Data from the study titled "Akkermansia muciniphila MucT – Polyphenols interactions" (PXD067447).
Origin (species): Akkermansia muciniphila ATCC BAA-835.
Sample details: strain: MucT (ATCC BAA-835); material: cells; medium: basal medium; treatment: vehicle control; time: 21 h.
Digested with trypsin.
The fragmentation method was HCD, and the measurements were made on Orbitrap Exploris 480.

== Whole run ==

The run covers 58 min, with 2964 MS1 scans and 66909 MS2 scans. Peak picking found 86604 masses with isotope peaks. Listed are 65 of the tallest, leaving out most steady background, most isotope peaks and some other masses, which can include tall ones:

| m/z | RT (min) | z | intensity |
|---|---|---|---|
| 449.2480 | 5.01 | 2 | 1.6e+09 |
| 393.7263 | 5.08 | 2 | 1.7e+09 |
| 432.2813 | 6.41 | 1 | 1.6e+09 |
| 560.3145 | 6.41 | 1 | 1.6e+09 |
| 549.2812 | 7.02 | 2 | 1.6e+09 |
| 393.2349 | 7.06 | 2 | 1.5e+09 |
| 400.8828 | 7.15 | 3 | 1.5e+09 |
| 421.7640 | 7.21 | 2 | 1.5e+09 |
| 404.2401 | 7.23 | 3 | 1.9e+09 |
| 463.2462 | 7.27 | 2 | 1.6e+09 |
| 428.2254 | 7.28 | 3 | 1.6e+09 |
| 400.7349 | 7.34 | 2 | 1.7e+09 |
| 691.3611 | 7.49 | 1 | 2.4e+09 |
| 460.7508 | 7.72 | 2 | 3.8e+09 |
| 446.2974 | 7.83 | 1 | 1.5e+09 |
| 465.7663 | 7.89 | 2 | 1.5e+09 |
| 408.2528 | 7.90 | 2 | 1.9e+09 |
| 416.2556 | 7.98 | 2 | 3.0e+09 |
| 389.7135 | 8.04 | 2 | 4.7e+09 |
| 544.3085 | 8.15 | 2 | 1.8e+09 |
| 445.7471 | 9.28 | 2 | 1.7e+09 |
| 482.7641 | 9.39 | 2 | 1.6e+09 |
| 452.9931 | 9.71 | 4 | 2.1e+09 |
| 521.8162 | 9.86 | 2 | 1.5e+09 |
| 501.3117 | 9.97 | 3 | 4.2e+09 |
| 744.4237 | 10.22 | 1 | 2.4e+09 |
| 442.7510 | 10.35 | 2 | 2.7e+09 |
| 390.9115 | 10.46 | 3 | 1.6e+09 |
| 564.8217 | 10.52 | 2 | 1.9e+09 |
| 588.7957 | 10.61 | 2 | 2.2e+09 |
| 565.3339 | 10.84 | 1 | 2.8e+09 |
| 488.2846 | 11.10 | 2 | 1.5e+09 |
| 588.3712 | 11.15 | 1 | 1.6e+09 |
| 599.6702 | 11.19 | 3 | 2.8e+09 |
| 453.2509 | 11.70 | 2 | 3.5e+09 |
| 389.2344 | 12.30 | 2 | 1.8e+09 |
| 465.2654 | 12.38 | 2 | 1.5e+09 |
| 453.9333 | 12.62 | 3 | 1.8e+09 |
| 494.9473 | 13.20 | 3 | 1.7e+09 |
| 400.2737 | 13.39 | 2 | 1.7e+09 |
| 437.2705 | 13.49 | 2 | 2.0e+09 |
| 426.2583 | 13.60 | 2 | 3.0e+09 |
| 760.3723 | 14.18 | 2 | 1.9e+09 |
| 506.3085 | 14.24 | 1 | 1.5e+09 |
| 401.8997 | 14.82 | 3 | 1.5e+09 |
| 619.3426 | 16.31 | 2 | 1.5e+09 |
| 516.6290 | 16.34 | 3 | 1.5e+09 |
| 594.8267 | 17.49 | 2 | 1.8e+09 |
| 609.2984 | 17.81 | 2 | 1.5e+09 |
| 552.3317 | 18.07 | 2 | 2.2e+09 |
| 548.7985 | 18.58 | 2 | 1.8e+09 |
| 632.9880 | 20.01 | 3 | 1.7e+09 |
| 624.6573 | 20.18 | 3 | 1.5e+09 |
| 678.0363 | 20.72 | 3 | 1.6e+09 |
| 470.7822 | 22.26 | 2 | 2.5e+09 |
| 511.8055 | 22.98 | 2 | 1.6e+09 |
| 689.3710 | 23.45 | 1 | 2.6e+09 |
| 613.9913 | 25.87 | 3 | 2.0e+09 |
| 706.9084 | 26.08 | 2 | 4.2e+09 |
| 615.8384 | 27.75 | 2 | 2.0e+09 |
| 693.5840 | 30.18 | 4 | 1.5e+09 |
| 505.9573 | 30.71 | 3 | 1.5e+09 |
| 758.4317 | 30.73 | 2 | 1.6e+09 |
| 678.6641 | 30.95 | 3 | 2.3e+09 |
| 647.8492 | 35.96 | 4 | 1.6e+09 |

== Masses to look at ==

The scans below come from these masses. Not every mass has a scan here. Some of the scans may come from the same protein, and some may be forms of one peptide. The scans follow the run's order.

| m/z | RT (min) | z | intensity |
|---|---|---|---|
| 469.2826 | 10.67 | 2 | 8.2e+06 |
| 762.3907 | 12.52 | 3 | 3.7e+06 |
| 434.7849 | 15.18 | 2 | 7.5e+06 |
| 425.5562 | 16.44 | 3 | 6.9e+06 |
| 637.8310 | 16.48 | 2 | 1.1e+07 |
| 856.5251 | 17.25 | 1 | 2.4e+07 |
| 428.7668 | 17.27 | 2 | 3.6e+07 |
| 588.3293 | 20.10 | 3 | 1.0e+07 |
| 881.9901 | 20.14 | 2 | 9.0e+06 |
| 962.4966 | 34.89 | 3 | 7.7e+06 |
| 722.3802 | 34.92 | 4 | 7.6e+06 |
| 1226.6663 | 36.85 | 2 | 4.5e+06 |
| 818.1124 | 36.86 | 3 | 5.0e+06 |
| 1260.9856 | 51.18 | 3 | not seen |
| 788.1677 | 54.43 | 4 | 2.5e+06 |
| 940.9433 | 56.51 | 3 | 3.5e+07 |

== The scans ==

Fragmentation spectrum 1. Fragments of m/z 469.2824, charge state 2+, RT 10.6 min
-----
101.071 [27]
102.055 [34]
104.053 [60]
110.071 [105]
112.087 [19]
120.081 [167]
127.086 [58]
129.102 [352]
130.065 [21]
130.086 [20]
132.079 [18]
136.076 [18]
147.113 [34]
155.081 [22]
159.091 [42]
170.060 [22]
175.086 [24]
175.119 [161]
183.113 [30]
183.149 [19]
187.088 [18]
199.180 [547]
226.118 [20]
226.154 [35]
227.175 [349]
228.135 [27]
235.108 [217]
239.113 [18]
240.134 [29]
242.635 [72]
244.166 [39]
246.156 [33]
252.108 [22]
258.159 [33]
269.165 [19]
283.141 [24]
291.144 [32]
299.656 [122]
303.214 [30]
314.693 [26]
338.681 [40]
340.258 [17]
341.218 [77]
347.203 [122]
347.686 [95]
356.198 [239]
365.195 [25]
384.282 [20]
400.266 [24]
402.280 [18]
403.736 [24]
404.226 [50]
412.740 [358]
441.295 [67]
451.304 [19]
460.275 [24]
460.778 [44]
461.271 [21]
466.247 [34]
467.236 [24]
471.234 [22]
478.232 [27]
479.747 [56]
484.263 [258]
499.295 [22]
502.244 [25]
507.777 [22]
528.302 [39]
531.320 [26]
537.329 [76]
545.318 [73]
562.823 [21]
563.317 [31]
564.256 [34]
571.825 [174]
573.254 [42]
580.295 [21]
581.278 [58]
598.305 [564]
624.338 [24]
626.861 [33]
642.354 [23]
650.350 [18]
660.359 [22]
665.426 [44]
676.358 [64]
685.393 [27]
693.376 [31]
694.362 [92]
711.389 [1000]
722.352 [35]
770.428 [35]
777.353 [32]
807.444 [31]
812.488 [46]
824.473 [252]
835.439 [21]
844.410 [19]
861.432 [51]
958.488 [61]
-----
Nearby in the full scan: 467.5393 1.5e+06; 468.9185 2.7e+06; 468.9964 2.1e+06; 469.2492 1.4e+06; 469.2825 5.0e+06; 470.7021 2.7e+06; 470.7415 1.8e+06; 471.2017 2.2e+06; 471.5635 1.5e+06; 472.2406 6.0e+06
Leading candidate: ILLNHTAR - confident
From: ATPase associated with various cellular activities AAA_3 (Amuc_1170, B2URB0)
Ion assignments: 711.389 y6, 598.305 y5, 199.180 a2, 412.740 y7²⁺, 227.175 b2, 484.263 y4, 824.473 y7, 356.198 y6²⁺, 175.119 y1, 299.656 y5²⁺, 347.203 y3, 110.071 imm(H), 347.686 y6-NH3²⁺, 694.362 y6-NH3, 341.218 LLN internal, 242.635 y4²⁺, 581.278 y5-NH3, 404.226 y7-NH3²⁺, 466.247 y4-H2O, 246.156 y2, 291.144 y5-NH3²⁺, 693.376 y6-H2O, 807.444 y7-NH3, 228.135 LN internal, 365.195 LNH internal, 467.236 y4-NH3, 403.736 y7-H2O²⁺, 460.275 precursor-H2O²⁺, 252.108 NH internal, 580.295 y5-H2O, 112.087 imm(R-NH3), 239.113 HT internal, 340.258 b3

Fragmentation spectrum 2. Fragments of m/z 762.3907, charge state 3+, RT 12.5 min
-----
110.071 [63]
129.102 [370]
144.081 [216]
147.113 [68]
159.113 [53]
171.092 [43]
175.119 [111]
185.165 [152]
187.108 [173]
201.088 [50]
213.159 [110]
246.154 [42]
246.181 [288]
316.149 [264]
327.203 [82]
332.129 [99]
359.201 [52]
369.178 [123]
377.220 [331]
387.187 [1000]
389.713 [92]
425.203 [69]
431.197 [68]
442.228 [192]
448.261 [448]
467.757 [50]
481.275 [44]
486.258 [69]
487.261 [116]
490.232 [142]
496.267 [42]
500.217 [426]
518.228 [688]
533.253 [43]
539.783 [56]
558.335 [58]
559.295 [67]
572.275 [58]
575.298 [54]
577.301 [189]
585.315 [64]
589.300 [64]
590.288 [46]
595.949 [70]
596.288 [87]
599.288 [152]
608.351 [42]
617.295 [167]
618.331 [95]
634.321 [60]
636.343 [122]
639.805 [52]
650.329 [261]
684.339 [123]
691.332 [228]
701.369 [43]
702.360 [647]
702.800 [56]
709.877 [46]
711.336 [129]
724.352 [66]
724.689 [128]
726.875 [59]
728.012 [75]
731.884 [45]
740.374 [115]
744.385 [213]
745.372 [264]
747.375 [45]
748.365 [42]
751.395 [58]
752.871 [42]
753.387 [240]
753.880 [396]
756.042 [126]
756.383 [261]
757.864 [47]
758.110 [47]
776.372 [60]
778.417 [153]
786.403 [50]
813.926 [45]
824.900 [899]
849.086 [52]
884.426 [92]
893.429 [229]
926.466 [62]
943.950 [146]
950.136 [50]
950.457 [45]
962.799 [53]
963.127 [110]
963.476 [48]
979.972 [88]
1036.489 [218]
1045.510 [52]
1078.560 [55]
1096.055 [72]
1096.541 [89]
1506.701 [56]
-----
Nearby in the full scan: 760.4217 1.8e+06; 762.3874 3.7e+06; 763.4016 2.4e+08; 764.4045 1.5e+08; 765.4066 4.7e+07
Leading candidate: LVNATHPGESEASGGVKYGASPR isolated at M+1 - fairly confident
From: ATPase associated with various cellular activities AAA_3 (Amuc_1170, B2URB0)
Ion assignments: 824.900 y17²⁺, 756.383 precursor-H2O³⁺+i, 650.329 y6, 893.429 y18²⁺, 691.332 y21³⁺, 1036.489 y21²⁺, 778.417 y7, 185.165 a2, 943.950 y19²⁺, 724.689 y22³⁺+i, 756.042 precursor-H2O³⁺, 636.343 b6, 487.261 y5, 175.119 y1, 213.159 b2, 618.331 b6-H2O, 884.426 y18-H2O²⁺, 389.713 y7²⁺, 327.203 b3, 724.352 y22³⁺, 110.071 imm(H), 776.372 y16²⁺, 539.783 y11²⁺, 1506.701 b16, 1078.560 y11, 575.298 y12²⁺, 359.201 y3, 467.757 y9²⁺, 963.476 b20²⁺, 481.275 b5-H2O, 608.351 a6, 496.267 y10²⁺

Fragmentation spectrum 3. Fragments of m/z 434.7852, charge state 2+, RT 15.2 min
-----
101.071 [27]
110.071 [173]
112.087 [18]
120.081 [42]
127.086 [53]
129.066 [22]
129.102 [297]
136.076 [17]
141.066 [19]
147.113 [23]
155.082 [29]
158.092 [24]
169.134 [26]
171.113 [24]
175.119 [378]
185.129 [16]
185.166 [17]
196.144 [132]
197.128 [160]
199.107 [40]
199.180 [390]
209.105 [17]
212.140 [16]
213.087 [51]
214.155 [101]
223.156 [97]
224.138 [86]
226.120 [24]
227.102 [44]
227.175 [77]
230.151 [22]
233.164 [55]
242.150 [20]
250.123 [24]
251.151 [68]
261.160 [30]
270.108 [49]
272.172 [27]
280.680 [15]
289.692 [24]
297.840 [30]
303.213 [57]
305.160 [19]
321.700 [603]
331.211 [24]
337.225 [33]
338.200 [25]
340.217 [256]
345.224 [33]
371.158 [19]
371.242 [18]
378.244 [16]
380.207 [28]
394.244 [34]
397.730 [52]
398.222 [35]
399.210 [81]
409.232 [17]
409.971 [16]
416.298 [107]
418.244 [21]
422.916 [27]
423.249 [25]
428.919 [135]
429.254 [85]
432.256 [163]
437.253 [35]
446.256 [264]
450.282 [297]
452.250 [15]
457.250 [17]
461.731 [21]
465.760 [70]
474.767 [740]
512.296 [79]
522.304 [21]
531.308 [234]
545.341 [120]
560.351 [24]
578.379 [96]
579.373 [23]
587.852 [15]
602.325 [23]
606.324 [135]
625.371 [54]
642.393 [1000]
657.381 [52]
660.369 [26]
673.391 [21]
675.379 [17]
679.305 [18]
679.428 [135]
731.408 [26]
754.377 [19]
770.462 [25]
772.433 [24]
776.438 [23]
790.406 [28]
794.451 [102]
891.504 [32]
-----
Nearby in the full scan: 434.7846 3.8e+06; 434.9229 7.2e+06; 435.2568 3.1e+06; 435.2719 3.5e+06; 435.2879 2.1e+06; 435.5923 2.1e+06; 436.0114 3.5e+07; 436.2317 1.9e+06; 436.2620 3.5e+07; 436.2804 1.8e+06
Leading candidate: IIPELKR - confident
From: Transporter, hydrophobe/amphiphile efflux-1 (HAE1) family (Amuc_0890, B2UQI8)
Ion assignments: 642.393 y5, 321.700 y5²⁺, 199.180 a2, 175.119 y1, 545.341 y4, 416.298 y3, 227.175 b2, 303.213 y2, 625.371 y5-NH3, 158.092 y1-NH3, 112.087 imm(R-NH3), 378.244 y6²⁺
Probable second peptide in the scan: HIFLDDKSAVR/3 at m/z 434.24, with 251.151 b2, 345.224 y3, 398.222 b3, 432.256 y4, 560.351 y5, 675.379 y6, 790.406 y7

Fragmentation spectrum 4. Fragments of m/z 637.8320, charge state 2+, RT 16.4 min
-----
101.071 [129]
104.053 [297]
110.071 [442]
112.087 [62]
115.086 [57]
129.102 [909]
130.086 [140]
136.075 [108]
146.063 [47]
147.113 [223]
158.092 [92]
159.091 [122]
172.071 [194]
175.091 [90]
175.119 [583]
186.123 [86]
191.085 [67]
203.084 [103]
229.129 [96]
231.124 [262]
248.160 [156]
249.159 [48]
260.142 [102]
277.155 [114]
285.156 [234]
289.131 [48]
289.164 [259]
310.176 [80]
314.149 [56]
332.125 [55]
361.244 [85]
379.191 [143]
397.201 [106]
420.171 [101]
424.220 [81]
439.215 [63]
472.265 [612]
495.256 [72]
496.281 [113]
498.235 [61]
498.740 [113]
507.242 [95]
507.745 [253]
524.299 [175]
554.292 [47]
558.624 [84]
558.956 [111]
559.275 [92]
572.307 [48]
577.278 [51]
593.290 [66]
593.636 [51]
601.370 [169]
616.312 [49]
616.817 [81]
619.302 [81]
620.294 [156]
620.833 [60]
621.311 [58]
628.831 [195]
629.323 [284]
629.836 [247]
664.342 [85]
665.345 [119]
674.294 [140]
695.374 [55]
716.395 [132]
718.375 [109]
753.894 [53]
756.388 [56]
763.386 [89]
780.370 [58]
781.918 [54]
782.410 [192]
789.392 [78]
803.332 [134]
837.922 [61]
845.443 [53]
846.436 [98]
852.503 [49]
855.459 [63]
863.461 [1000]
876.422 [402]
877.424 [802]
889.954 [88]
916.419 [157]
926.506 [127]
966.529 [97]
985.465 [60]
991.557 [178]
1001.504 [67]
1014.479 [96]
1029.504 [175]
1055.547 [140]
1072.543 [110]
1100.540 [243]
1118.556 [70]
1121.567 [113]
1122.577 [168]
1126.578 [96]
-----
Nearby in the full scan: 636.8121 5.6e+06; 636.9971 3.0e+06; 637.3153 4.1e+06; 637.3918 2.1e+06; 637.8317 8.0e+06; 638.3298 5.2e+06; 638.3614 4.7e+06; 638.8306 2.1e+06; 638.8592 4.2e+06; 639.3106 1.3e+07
Leading candidate: MAEARDELLAR - confident
From: Transporter, hydrophobe/amphiphile efflux-1 (HAE1) family (Amuc_0890, B2UQI8)
Ion assignments: 472.265 y8²⁺, 175.119 y1, 104.053 imm(M), 629.323 precursor-NH3²⁺, 1100.540 b10, 628.831 precursor-H2O²⁺, 1029.504 b9, 601.370 y5, 916.419 b8, 674.294 b6, 1055.547 y9-NH3, 803.332 b7, 716.395 y6, 926.506 y8-NH3, 1072.543 a10, 203.084 b2, 1126.578 y10-NH3, 229.129 y2-NH3, 158.092 y1-NH3, 175.091 a2, 1001.504 a9, 855.459 y7-NH3, 112.087 imm(R-NH3), 332.125 b3, 572.307 y10²⁺
Probable second peptide in the scan: NGLKPASIANYK/2 at m/z 638.36, with 147.113 y1, 172.071 b2, 285.156 b3, 310.176 y2, 424.220 y3, 495.256 y4, 695.374 y6, 863.461 y8, 991.557 y9

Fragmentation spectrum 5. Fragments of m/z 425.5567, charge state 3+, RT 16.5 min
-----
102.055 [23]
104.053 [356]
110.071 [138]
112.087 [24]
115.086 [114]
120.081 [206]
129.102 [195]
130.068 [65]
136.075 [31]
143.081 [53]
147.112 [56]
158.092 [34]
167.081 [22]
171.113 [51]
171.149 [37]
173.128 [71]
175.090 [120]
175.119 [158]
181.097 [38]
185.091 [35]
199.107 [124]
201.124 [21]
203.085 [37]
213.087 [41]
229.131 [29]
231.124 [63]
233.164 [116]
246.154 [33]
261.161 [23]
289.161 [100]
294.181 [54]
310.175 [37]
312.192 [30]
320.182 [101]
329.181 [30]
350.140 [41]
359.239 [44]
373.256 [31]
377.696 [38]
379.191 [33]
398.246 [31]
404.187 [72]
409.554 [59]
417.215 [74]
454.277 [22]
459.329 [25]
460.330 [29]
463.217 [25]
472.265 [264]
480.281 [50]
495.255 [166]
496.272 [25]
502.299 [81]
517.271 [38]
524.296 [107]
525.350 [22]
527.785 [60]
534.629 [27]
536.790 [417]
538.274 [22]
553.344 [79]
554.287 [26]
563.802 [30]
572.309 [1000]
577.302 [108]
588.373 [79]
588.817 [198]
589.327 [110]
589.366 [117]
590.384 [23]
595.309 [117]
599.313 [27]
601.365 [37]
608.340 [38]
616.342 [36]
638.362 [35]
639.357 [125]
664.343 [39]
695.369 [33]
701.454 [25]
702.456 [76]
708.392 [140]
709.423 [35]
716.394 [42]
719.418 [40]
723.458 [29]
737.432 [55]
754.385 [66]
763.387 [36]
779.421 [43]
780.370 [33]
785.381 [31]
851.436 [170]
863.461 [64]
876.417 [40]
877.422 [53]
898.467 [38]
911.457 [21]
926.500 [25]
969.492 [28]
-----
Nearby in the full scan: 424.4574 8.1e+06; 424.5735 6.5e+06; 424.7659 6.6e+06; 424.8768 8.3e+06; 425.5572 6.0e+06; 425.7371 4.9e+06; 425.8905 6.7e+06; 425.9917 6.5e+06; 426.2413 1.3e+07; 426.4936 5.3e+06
The same neutral mass as scan 4, in a different charge state and at about the same time. Shared peaks include that scan's b2, y1, y5, y6, y8²⁺ and y10²⁺.
Leading candidate: MAEARDELLAR - confident
From: Transporter, hydrophobe/amphiphile efflux-1 (HAE1) family (Amuc_0890, B2UQI8)
Ion assignments: 572.309 y10²⁺, 536.790 y9²⁺, 104.053 imm(M), 472.265 y8²⁺, 175.119 y1, 175.090 a2, 527.785 y9-H2O²⁺, 359.239 y3, 716.394 y6, 601.365 y5, 203.085 b2, 158.092 y1-NH3, 246.154 y2, 229.131 y2-NH3, 926.500 y8-NH3, 112.087 imm(R-NH3), 102.055 imm(E)
Probable second peptide in the scan: VVRPTPSIPDHEVVR/4 at m/z 425.99, with 373.256 y3, 502.299 y4, 553.344 b5, 639.357 y5, 737.432 b7, 754.385 y6, 851.436 y7

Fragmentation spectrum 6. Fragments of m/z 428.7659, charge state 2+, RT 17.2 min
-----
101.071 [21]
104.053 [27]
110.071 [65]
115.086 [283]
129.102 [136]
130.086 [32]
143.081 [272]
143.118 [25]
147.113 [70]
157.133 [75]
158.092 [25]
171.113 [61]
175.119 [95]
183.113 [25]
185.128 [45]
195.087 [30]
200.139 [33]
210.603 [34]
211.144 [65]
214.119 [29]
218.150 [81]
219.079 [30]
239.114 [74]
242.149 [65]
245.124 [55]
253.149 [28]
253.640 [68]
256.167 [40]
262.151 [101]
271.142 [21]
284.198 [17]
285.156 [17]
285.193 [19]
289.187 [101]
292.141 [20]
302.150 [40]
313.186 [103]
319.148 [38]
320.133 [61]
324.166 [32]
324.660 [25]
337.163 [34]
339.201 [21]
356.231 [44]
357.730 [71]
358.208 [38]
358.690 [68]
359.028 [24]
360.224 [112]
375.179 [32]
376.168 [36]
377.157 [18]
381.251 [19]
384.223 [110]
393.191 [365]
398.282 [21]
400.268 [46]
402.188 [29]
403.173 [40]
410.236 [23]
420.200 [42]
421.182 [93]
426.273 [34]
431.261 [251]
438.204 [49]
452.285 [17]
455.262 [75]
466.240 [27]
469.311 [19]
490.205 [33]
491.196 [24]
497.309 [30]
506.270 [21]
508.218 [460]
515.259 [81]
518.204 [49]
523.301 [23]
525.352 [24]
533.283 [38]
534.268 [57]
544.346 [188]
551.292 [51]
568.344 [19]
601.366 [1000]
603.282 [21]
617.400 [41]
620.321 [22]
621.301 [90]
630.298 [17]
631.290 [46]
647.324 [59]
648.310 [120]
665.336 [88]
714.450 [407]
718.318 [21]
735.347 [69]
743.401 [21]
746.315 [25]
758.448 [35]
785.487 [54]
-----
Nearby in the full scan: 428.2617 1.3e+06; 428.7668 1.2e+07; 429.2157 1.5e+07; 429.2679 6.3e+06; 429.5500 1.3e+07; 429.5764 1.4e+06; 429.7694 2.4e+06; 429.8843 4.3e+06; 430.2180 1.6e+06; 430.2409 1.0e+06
Leading candidate: AALGLAAAAK - confident
From: ATPase associated with various cellular activities AAA_3 (Amuc_1170, B2URB0)
Ion assignments: 601.366 y7, 714.450 y8, 115.086 a2, 143.081 b2, 431.261 y5, 544.346 y6, 129.102 y1-H2O, 360.224 y4, 313.186 b4, 289.187 y3, 218.150 y2, 157.133 AL-CO internal, 357.730 y8²⁺, 147.113 y1, 242.149 ALG internal, 171.113 LG internal, 785.487 y9, 185.128 AL internal, 256.167 b3, 426.273 b5, 200.139 y2-H2O, 130.086 y1-NH3, 497.309 b6, 214.119 AAA internal, 143.118 LG-CO internal, 568.344 b7, 469.311 a6, 285.193 a4, 284.198 LGL internal, 285.156 AAAA internal
Probable second peptide in the scan: QAHTLNIDMSR/3 at m/z 429.22, with 175.119 y1, 262.151 y2, 337.163 b3, 393.191 y3, 508.218 y4, 551.292 b5, 621.301 y5, 665.336 b6, 735.347 y6

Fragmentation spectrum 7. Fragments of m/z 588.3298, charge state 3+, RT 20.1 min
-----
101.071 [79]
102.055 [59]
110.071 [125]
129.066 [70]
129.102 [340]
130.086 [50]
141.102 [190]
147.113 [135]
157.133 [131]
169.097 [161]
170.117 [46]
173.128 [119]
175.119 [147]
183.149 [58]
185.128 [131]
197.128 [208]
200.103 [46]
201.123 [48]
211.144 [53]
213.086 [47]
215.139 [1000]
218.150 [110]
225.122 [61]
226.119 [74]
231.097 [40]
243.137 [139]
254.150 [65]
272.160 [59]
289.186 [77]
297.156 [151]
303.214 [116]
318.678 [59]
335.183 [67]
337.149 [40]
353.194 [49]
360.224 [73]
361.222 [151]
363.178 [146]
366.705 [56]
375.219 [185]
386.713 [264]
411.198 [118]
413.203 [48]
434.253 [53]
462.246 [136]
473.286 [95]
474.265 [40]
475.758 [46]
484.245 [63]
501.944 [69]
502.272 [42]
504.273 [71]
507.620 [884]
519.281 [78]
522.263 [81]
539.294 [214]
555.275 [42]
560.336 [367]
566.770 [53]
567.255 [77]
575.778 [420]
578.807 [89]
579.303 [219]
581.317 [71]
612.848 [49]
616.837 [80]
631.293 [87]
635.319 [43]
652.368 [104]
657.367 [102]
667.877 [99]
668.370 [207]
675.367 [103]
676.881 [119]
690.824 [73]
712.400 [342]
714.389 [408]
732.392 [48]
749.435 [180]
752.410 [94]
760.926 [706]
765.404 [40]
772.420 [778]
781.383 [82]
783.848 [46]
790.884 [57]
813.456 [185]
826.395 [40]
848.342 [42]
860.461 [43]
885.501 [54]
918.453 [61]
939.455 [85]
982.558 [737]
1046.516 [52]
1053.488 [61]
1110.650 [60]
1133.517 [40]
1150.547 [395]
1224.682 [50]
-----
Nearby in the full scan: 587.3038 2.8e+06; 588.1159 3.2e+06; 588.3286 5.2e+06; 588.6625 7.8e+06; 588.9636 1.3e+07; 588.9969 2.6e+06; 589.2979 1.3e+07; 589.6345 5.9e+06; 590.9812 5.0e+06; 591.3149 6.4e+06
Leading candidate: EIPAQNKPLPDSLAAAK - confident
From: ATPase associated with various cellular activities AAA_3 (Amuc_1170, B2URB0)
Ion assignments: 215.139 a2, 507.620 y15³⁺, 772.420 y8, 982.558 y10, 760.926 y15²⁺, 560.336 y6, 712.400 y14²⁺, 129.102 y1-H2O, 386.713 y8²⁺, 539.294 PAQNK internal, 668.370 y13-NH3²⁺, 141.102 PA-CO internal, 169.097 PA internal, 297.156 PAQ internal, 243.137 b2, 147.113 y1, 185.128 LA internal, 157.133 LA-CO internal, 676.881 y13²⁺, 411.198 PAQN internal, 218.150 y2, 675.367 y7, 667.877 y13-H2O²⁺, 752.410 y15-NH3²⁺, 101.071 imm(Q), 289.186 y3, 360.224 y4, 225.122 b2-H2O, 1110.650 y11, 272.160 y3-NH3, 102.055 a1, 183.149 IP-CO internal, 885.501 y9, 211.144 IP internal, 434.253 y9-H2O²⁺, 130.086 y1-NH3, 612.848 y12²⁺, 201.123 y2-NH3, 413.203 LPDS internal, 213.086 PD internal, 200.103 AQ internal, 635.319 b6-H2O, 860.461 b8-H2O, 555.275 PDSLAA internal

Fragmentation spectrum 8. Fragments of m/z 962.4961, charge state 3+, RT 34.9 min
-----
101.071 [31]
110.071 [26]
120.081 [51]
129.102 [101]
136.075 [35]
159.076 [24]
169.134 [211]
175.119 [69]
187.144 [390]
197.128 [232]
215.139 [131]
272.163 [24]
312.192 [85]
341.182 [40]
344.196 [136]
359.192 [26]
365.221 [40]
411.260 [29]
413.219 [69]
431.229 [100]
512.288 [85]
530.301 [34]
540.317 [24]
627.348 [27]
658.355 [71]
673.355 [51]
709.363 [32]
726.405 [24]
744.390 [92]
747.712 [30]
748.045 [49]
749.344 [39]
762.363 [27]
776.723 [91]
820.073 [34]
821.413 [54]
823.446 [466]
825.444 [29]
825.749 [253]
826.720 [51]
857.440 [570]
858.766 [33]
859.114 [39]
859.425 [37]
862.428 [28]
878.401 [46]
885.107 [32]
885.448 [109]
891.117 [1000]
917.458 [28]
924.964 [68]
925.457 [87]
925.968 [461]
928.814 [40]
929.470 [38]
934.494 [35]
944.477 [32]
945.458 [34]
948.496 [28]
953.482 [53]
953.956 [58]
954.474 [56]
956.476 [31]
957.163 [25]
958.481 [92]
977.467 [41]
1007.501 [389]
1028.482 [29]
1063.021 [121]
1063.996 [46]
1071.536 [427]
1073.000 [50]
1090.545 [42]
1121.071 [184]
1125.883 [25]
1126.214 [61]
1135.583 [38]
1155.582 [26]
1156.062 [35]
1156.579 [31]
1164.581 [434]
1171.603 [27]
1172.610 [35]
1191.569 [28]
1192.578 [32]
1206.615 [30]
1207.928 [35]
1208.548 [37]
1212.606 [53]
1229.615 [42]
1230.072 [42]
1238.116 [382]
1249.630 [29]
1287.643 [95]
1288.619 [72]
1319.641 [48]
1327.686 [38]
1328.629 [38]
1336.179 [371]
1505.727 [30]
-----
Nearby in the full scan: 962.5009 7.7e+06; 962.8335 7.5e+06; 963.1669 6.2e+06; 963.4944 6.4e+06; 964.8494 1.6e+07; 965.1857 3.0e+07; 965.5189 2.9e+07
Leading candidate: TLPVFSVQYHPEAAPGPRDPQYLFR - confident
From: Carbamoyl phosphate synthase small chain (carA, B2URJ0)
Ion assignments: 891.117 y23³⁺, 857.440 y15²⁺, 823.446 y6, 925.968 y16²⁺, 1164.581 y20²⁺, 1071.536 y18²⁺, 187.144 a2, 1007.501 y17²⁺, 1238.116 y21²⁺, 1336.179 y23²⁺, 197.128 b2-H2O, 1121.071 y19²⁺, 344.196 PVF internal, 215.139 b2, 1063.021 y18-NH3²⁺, 431.229 PVFS internal, 1287.643 y22²⁺, 744.390 y13²⁺, 312.192 b3, 658.355 PVFSVQ internal, 175.119 y1, 120.081 imm(F), 673.355 y11²⁺, 928.814 y24³⁺, 1327.686 y11-H2O, 1172.610 b10, 136.075 imm(Y), 1156.062 y20-NH3²⁺, 530.301 PVFSV internal, 858.766 y22³⁺, 709.363 y5-NH3, 1156.579 b10-NH3+i, 101.071 imm(Q), 411.260 b4, 917.458 y16-NH3²⁺, 627.348 b6-H2O, 110.071 imm(H), 1155.582 b10-NH3, 540.317 b5-H2O

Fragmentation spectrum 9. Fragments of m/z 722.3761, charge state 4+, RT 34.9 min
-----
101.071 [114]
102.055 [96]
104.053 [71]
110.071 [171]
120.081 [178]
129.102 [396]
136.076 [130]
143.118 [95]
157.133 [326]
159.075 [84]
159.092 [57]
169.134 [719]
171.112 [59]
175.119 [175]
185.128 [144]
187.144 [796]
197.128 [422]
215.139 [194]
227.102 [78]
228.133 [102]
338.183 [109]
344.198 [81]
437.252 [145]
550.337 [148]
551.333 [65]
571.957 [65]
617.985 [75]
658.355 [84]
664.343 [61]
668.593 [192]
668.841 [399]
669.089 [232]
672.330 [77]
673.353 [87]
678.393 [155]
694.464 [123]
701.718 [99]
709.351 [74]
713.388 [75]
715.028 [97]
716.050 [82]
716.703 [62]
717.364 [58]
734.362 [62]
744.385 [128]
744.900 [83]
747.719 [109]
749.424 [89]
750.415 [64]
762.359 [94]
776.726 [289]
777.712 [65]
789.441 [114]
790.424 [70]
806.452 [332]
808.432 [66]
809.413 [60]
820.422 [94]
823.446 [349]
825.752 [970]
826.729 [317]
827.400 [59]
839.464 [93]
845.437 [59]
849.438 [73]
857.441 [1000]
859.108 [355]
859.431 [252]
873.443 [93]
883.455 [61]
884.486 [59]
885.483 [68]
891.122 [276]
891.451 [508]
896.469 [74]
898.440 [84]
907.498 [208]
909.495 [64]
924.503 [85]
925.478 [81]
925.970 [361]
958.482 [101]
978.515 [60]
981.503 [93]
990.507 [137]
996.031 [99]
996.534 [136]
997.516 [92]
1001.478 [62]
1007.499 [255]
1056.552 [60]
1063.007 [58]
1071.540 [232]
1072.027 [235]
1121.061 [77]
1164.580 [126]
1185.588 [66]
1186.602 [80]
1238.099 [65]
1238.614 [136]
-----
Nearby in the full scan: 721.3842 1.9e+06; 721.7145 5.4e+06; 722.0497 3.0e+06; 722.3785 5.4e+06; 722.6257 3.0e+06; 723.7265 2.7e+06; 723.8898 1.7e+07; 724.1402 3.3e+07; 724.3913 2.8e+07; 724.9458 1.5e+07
Leading candidate: TLPVFSVQYHPEAAPGPRDPQYLFR isolated at M+1 - confident
From: Carbamoyl phosphate synthase small chain (carA, B2URJ0)
Ion assignments: 857.441 y15²⁺, 825.752 y21³⁺, 187.144 a2, 891.451 y23³⁺+i, 197.128 b2-H2O, 668.841 y23⁴⁺+i, 925.970 y16²⁺, 823.446 y6, 776.726 y20³⁺, 891.122 y23³⁺, 1007.499 y17²⁺, 1072.027 b20-NH3²⁺, 669.089 y23⁴⁺+2i, 1071.540 y18²⁺, 215.139 b2, 668.593 y23⁴⁺, 120.081 imm(F), 175.119 y1, 110.071 imm(H), 136.076 imm(Y), 744.385 y13²⁺, 1164.580 y20²⁺, 101.071 imm(Q), 747.719 y19³⁺, 228.133 VQ internal, 102.055 imm(E), 673.353 y11²⁺, 658.355 PVFSVQ internal, 344.198 PVF internal, 227.102 PE internal, 1121.061 y19²⁺, 896.469 b17²⁺, 1238.099 y21²⁺, 571.957 y15³⁺, 664.343 y11-H2O²⁺, 1063.007 y18-NH3²⁺

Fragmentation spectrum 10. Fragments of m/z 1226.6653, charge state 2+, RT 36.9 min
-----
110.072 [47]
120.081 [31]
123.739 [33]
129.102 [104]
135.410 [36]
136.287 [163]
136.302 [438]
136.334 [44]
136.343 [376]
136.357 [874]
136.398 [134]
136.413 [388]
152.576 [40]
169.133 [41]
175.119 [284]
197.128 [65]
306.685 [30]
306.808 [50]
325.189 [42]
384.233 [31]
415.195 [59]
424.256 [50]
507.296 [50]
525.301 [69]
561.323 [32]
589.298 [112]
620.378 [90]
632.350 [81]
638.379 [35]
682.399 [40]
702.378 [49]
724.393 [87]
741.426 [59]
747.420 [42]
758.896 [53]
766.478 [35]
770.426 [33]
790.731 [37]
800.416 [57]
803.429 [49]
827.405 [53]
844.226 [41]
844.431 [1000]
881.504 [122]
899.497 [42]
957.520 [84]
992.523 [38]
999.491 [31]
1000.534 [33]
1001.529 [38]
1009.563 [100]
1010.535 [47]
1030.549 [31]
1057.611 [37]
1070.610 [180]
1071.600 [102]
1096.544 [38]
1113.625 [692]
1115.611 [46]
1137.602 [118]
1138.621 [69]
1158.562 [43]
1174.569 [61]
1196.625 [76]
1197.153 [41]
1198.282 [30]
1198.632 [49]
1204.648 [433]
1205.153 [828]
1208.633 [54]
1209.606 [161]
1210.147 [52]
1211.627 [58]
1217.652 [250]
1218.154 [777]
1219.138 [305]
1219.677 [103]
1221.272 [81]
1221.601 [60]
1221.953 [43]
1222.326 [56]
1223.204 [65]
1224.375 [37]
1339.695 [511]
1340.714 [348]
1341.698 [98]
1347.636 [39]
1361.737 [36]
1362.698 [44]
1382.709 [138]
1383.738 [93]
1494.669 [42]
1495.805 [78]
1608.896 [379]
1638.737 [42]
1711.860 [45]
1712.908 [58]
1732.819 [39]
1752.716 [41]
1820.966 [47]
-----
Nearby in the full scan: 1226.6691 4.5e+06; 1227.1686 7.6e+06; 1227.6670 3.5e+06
Leading candidate: RVQFTPDLLPGDITGTPVLQER - fairly confident
From: ATPase associated with various cellular activities AAA_3 (Amuc_1170, B2URB0)
Ion assignments: 844.431 b7, 1218.154 precursor-NH3²⁺, 1113.625 y10, 1339.695 b12, 1608.896 y15, 175.119 y1, 1217.652 precursor-H2O²⁺, 1070.610 b9, 1382.709 y13, 724.393 y6-NH3, 957.520 b8, 632.350 b5, 1495.805 y14, 415.195 y3-NH3, 741.426 y6, 1211.627 y11-NH3, 827.405 b7-NH3, 1820.966 y17, 899.497 y8, 1001.529 y9+i, 1000.534 y9, 384.233 b3, 120.081 imm(F)

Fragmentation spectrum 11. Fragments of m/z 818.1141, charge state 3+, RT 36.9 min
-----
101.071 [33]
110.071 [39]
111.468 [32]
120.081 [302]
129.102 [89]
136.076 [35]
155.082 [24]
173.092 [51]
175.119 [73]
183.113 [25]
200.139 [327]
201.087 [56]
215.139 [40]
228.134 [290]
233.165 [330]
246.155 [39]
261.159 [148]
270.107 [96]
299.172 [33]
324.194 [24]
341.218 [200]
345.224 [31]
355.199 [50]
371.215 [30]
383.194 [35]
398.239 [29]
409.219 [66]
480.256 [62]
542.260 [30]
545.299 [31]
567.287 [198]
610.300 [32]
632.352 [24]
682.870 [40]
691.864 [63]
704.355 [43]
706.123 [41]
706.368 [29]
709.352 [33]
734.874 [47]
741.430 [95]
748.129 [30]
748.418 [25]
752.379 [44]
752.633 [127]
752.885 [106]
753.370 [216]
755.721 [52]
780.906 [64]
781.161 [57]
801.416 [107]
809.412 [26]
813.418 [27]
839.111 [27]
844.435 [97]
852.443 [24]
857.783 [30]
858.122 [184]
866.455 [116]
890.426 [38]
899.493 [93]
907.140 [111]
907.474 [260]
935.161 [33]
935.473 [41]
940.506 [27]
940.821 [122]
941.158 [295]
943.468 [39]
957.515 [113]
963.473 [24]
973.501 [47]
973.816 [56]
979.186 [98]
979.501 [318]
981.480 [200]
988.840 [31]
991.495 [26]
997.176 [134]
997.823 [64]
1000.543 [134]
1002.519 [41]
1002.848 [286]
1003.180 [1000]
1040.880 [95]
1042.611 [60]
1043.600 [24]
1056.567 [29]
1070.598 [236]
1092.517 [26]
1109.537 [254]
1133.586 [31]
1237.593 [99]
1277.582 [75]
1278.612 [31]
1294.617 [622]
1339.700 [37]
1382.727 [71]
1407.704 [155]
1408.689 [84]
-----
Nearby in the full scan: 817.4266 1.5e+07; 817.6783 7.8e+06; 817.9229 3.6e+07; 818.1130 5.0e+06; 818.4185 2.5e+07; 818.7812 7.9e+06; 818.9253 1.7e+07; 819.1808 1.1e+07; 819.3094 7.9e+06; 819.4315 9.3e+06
The same neutral mass as scan 10, in a different charge state and at about the same time. The peaks in common include scan 10's b8, b9, b12, y1, y6, y8, y9 and y13.
Leading candidate: RVQFTPDLLPGDITGTPVLQER - fairly confident
From: ATPase associated with various cellular activities AAA_3 (Amuc_1170, B2URB0)
Ion assignments: 120.081 b2-NH3²⁺, 1070.598 b9, 1000.543 y9, 957.515 b8, 844.435 b7, 741.430 y6, 899.493 y8, 175.119 y1, 1382.727 y13, 691.864 y13²⁺, 1042.611 a9, 682.870 y13-H2O²⁺, 1339.700 b12, 101.071 imm(Q), 545.299 y4, 371.215 y6²⁺, 748.418 y14²⁺, 632.352 b5
Probable second peptide in the scan: NLLGQQDLWSAYAR/2 at m/z 817.92, with 228.134 b2, 246.155 y2, 341.218 b3, 398.239 b4, 409.219 y3, 480.256 y4, 567.287 y5, 753.370 y6, 866.455 y7, 981.480 y8, 1109.537 y9, 1237.593 y10, 1294.617 y11, 1407.704 y12

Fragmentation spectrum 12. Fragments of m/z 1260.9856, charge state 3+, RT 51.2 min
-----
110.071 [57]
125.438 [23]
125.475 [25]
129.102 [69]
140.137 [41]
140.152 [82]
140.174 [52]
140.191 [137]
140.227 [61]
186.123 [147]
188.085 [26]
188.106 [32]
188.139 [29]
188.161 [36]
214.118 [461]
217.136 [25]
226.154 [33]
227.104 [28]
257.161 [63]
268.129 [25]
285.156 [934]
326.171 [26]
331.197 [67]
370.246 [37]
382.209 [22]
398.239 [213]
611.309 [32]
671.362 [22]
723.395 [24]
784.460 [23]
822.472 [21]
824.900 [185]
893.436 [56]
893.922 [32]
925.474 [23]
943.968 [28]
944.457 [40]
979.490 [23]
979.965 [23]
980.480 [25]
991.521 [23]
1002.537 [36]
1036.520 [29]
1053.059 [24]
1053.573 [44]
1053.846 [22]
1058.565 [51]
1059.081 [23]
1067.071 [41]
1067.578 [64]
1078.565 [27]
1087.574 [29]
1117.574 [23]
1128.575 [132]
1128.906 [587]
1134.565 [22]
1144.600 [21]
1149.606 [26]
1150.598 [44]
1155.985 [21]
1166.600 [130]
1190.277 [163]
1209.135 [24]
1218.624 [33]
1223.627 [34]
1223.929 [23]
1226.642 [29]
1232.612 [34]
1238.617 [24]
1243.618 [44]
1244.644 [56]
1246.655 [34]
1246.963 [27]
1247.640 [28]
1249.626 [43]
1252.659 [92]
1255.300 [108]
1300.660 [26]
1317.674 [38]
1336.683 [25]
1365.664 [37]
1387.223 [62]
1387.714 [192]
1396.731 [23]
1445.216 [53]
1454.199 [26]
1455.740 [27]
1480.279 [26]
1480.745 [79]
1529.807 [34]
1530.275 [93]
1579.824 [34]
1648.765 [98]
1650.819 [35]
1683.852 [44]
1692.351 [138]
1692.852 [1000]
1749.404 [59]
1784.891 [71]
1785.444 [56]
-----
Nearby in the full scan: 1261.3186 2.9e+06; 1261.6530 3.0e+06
Leading candidate: NVAIPEVVADYIGRLVNATHPGESEASGGVKYGASPR - fairly confident
From: ATPase associated with various cellular activities AAA_3 (Amuc_1170, B2URB0)
Ion assignments: 285.156 b3, 214.118 b2, 398.239 b4, 1387.714 y27²⁺+i, 824.900 y17²⁺, 186.123 a2, 1692.351 y33²⁺, 1255.300 precursor-NH3³⁺, 1648.765 y17, 1067.578 b20²⁺+i, 257.161 a3, 1387.223 y27²⁺, 110.071 imm(H), 893.436 y18²⁺, 1058.565 b20-NH3²⁺, 1683.852 y33-NH3²⁺, 1243.618 b24-NH3²⁺, 1067.071 b20²⁺, 1365.664 y14, 370.246 a4, 943.968 y19²⁺, 1078.565 y11, 326.171 PEV internal, 1149.606 y12, 268.129 b3-NH3, 723.395 b7, 979.490 y20²⁺, 991.521 y10, 822.472 b8

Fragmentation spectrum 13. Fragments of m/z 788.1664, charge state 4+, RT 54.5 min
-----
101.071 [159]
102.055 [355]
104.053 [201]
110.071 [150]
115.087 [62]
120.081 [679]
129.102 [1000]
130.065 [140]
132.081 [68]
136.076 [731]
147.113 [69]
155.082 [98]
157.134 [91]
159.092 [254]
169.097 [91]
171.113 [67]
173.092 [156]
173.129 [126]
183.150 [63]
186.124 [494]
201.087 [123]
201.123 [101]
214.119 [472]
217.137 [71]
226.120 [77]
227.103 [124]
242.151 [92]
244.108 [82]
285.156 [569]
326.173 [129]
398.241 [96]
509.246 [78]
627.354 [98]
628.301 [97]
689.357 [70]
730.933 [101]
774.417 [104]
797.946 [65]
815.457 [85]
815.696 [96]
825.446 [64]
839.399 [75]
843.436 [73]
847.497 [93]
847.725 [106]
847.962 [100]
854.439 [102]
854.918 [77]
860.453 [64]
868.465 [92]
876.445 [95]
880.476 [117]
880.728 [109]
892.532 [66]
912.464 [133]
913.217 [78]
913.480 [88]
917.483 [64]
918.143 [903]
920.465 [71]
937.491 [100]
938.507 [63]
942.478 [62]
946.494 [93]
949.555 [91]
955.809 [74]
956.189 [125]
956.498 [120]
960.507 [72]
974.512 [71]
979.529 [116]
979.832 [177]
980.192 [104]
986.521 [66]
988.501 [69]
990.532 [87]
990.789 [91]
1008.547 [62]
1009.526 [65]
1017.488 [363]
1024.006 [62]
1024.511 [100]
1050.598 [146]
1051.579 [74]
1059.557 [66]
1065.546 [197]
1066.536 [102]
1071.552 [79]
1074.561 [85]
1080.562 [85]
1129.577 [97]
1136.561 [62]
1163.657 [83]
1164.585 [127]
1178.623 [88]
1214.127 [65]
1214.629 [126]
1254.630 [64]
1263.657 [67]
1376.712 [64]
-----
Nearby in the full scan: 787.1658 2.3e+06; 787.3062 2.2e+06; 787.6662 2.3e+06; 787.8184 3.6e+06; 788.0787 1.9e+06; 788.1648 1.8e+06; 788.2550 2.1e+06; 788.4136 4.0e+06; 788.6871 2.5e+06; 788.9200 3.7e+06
Against scan 12, this peptide measures about 631.30 Da lighter. The peaks in common include that scan's b2, b3 and b4. Shifted by that mass, divided by the ion's charge: that scan's y17 to 1017.488 (y11 here), y17²⁺ to 509.246 (y11²⁺ here), y27²⁺ to 1071.552 (y21²⁺ here), y33²⁺ to 1376.712 (y27²⁺ here).
Leading candidate: NVAIPEVVADYIGRLVNATHPGESEASGGVK - fairly confident
From: ATPase associated with various cellular activities AAA_3 (Amuc_1170, B2URB0)
Ion assignments: 129.102 y1-H2O, 918.143 y27³⁺, 136.076 imm(Y), 285.156 b3, 186.124 a2, 214.119 b2, 1017.488 y11, 102.055 imm(E), 110.071 imm(H), 326.173 PEV internal, 1164.585 y23²⁺, 1214.629 y24²⁺+i, 628.301 y13²⁺, 398.241 b4, 990.532 b10-H2O, 1071.552 y21²⁺, 509.246 y11²⁺, 147.113 y1, 1263.657 y25²⁺, 1214.127 y24²⁺, 1376.712 y27²⁺, 1254.630 y25-H2O²⁺, 1008.547 b10

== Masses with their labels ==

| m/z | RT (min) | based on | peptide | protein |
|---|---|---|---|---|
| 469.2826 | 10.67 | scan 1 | ILLNHTAR | ATPase associated with various cellular activities AAA_3 (B2URB0) |
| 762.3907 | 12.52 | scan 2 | LVNATHPGESEASGGVKYGASPR isolated at M+1 | ATPase associated with various cellular activities AAA_3 (B2URB0) |
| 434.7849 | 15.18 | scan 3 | IIPELKR | Transporter, hydrophobe/amphiphile efflux-1 (HAE1) family (B2UQI8) |
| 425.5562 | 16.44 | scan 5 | MAEARDELLAR | Transporter, hydrophobe/amphiphile efflux-1 (HAE1) family (B2UQI8) |
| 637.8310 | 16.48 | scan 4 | MAEARDELLAR | Transporter, hydrophobe/amphiphile efflux-1 (HAE1) family (B2UQI8) |
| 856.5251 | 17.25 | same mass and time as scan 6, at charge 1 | AALGLAAAAK | ATPase associated with various cellular activities AAA_3 (B2URB0) |
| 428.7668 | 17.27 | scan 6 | AALGLAAAAK | ATPase associated with various cellular activities AAA_3 (B2URB0) |
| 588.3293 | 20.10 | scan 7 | EIPAQNKPLPDSLAAAK | ATPase associated with various cellular activities AAA_3 (B2URB0) |
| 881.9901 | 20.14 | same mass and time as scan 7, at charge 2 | EIPAQNKPLPDSLAAAK | ATPase associated with various cellular activities AAA_3 (B2URB0) |
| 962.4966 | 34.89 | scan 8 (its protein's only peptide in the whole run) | TLPVFSVQYHPEAAPGPRDPQYLFR | carA (rests on one peptide) |
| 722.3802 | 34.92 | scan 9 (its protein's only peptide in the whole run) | TLPVFSVQYHPEAAPGPRDPQYLFR isolated at M+1 | carA (rests on one peptide) |
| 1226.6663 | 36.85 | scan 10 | RVQFTPDLLPGDITGTPVLQER | ATPase associated with various cellular activities AAA_3 (B2URB0) |
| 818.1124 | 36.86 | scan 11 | RVQFTPDLLPGDITGTPVLQER | ATPase associated with various cellular activities AAA_3 (B2URB0) |
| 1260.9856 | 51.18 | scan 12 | NVAIPEVVADYIGRLVNATHPGESEASGGVKYGASPR | ATPase associated with various cellular activities AAA_3 (B2URB0) |
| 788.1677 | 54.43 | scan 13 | NVAIPEVVADYIGRLVNATHPGESEASGGVK | ATPase associated with various cellular activities AAA_3 (B2URB0) |
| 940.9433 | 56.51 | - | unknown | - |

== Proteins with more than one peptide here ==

- Scans 1, 2, 6, 7, 10, 11, 12 and 13: 7 peptides of ATPase associated with various cellular activities AAA_3 (Amuc_1170, B2URB0). These scans cover residues 77-98, 226-272, 300-307 and 323-339 of its 341 residues.
- Scans 3, 4 and 5: 2 peptides of Transporter, hydrophobe/amphiphile efflux-1 (HAE1) family (Amuc_0890, B2UQI8). These scans cover residues 161-167 and 690-700 of its 1034 residues.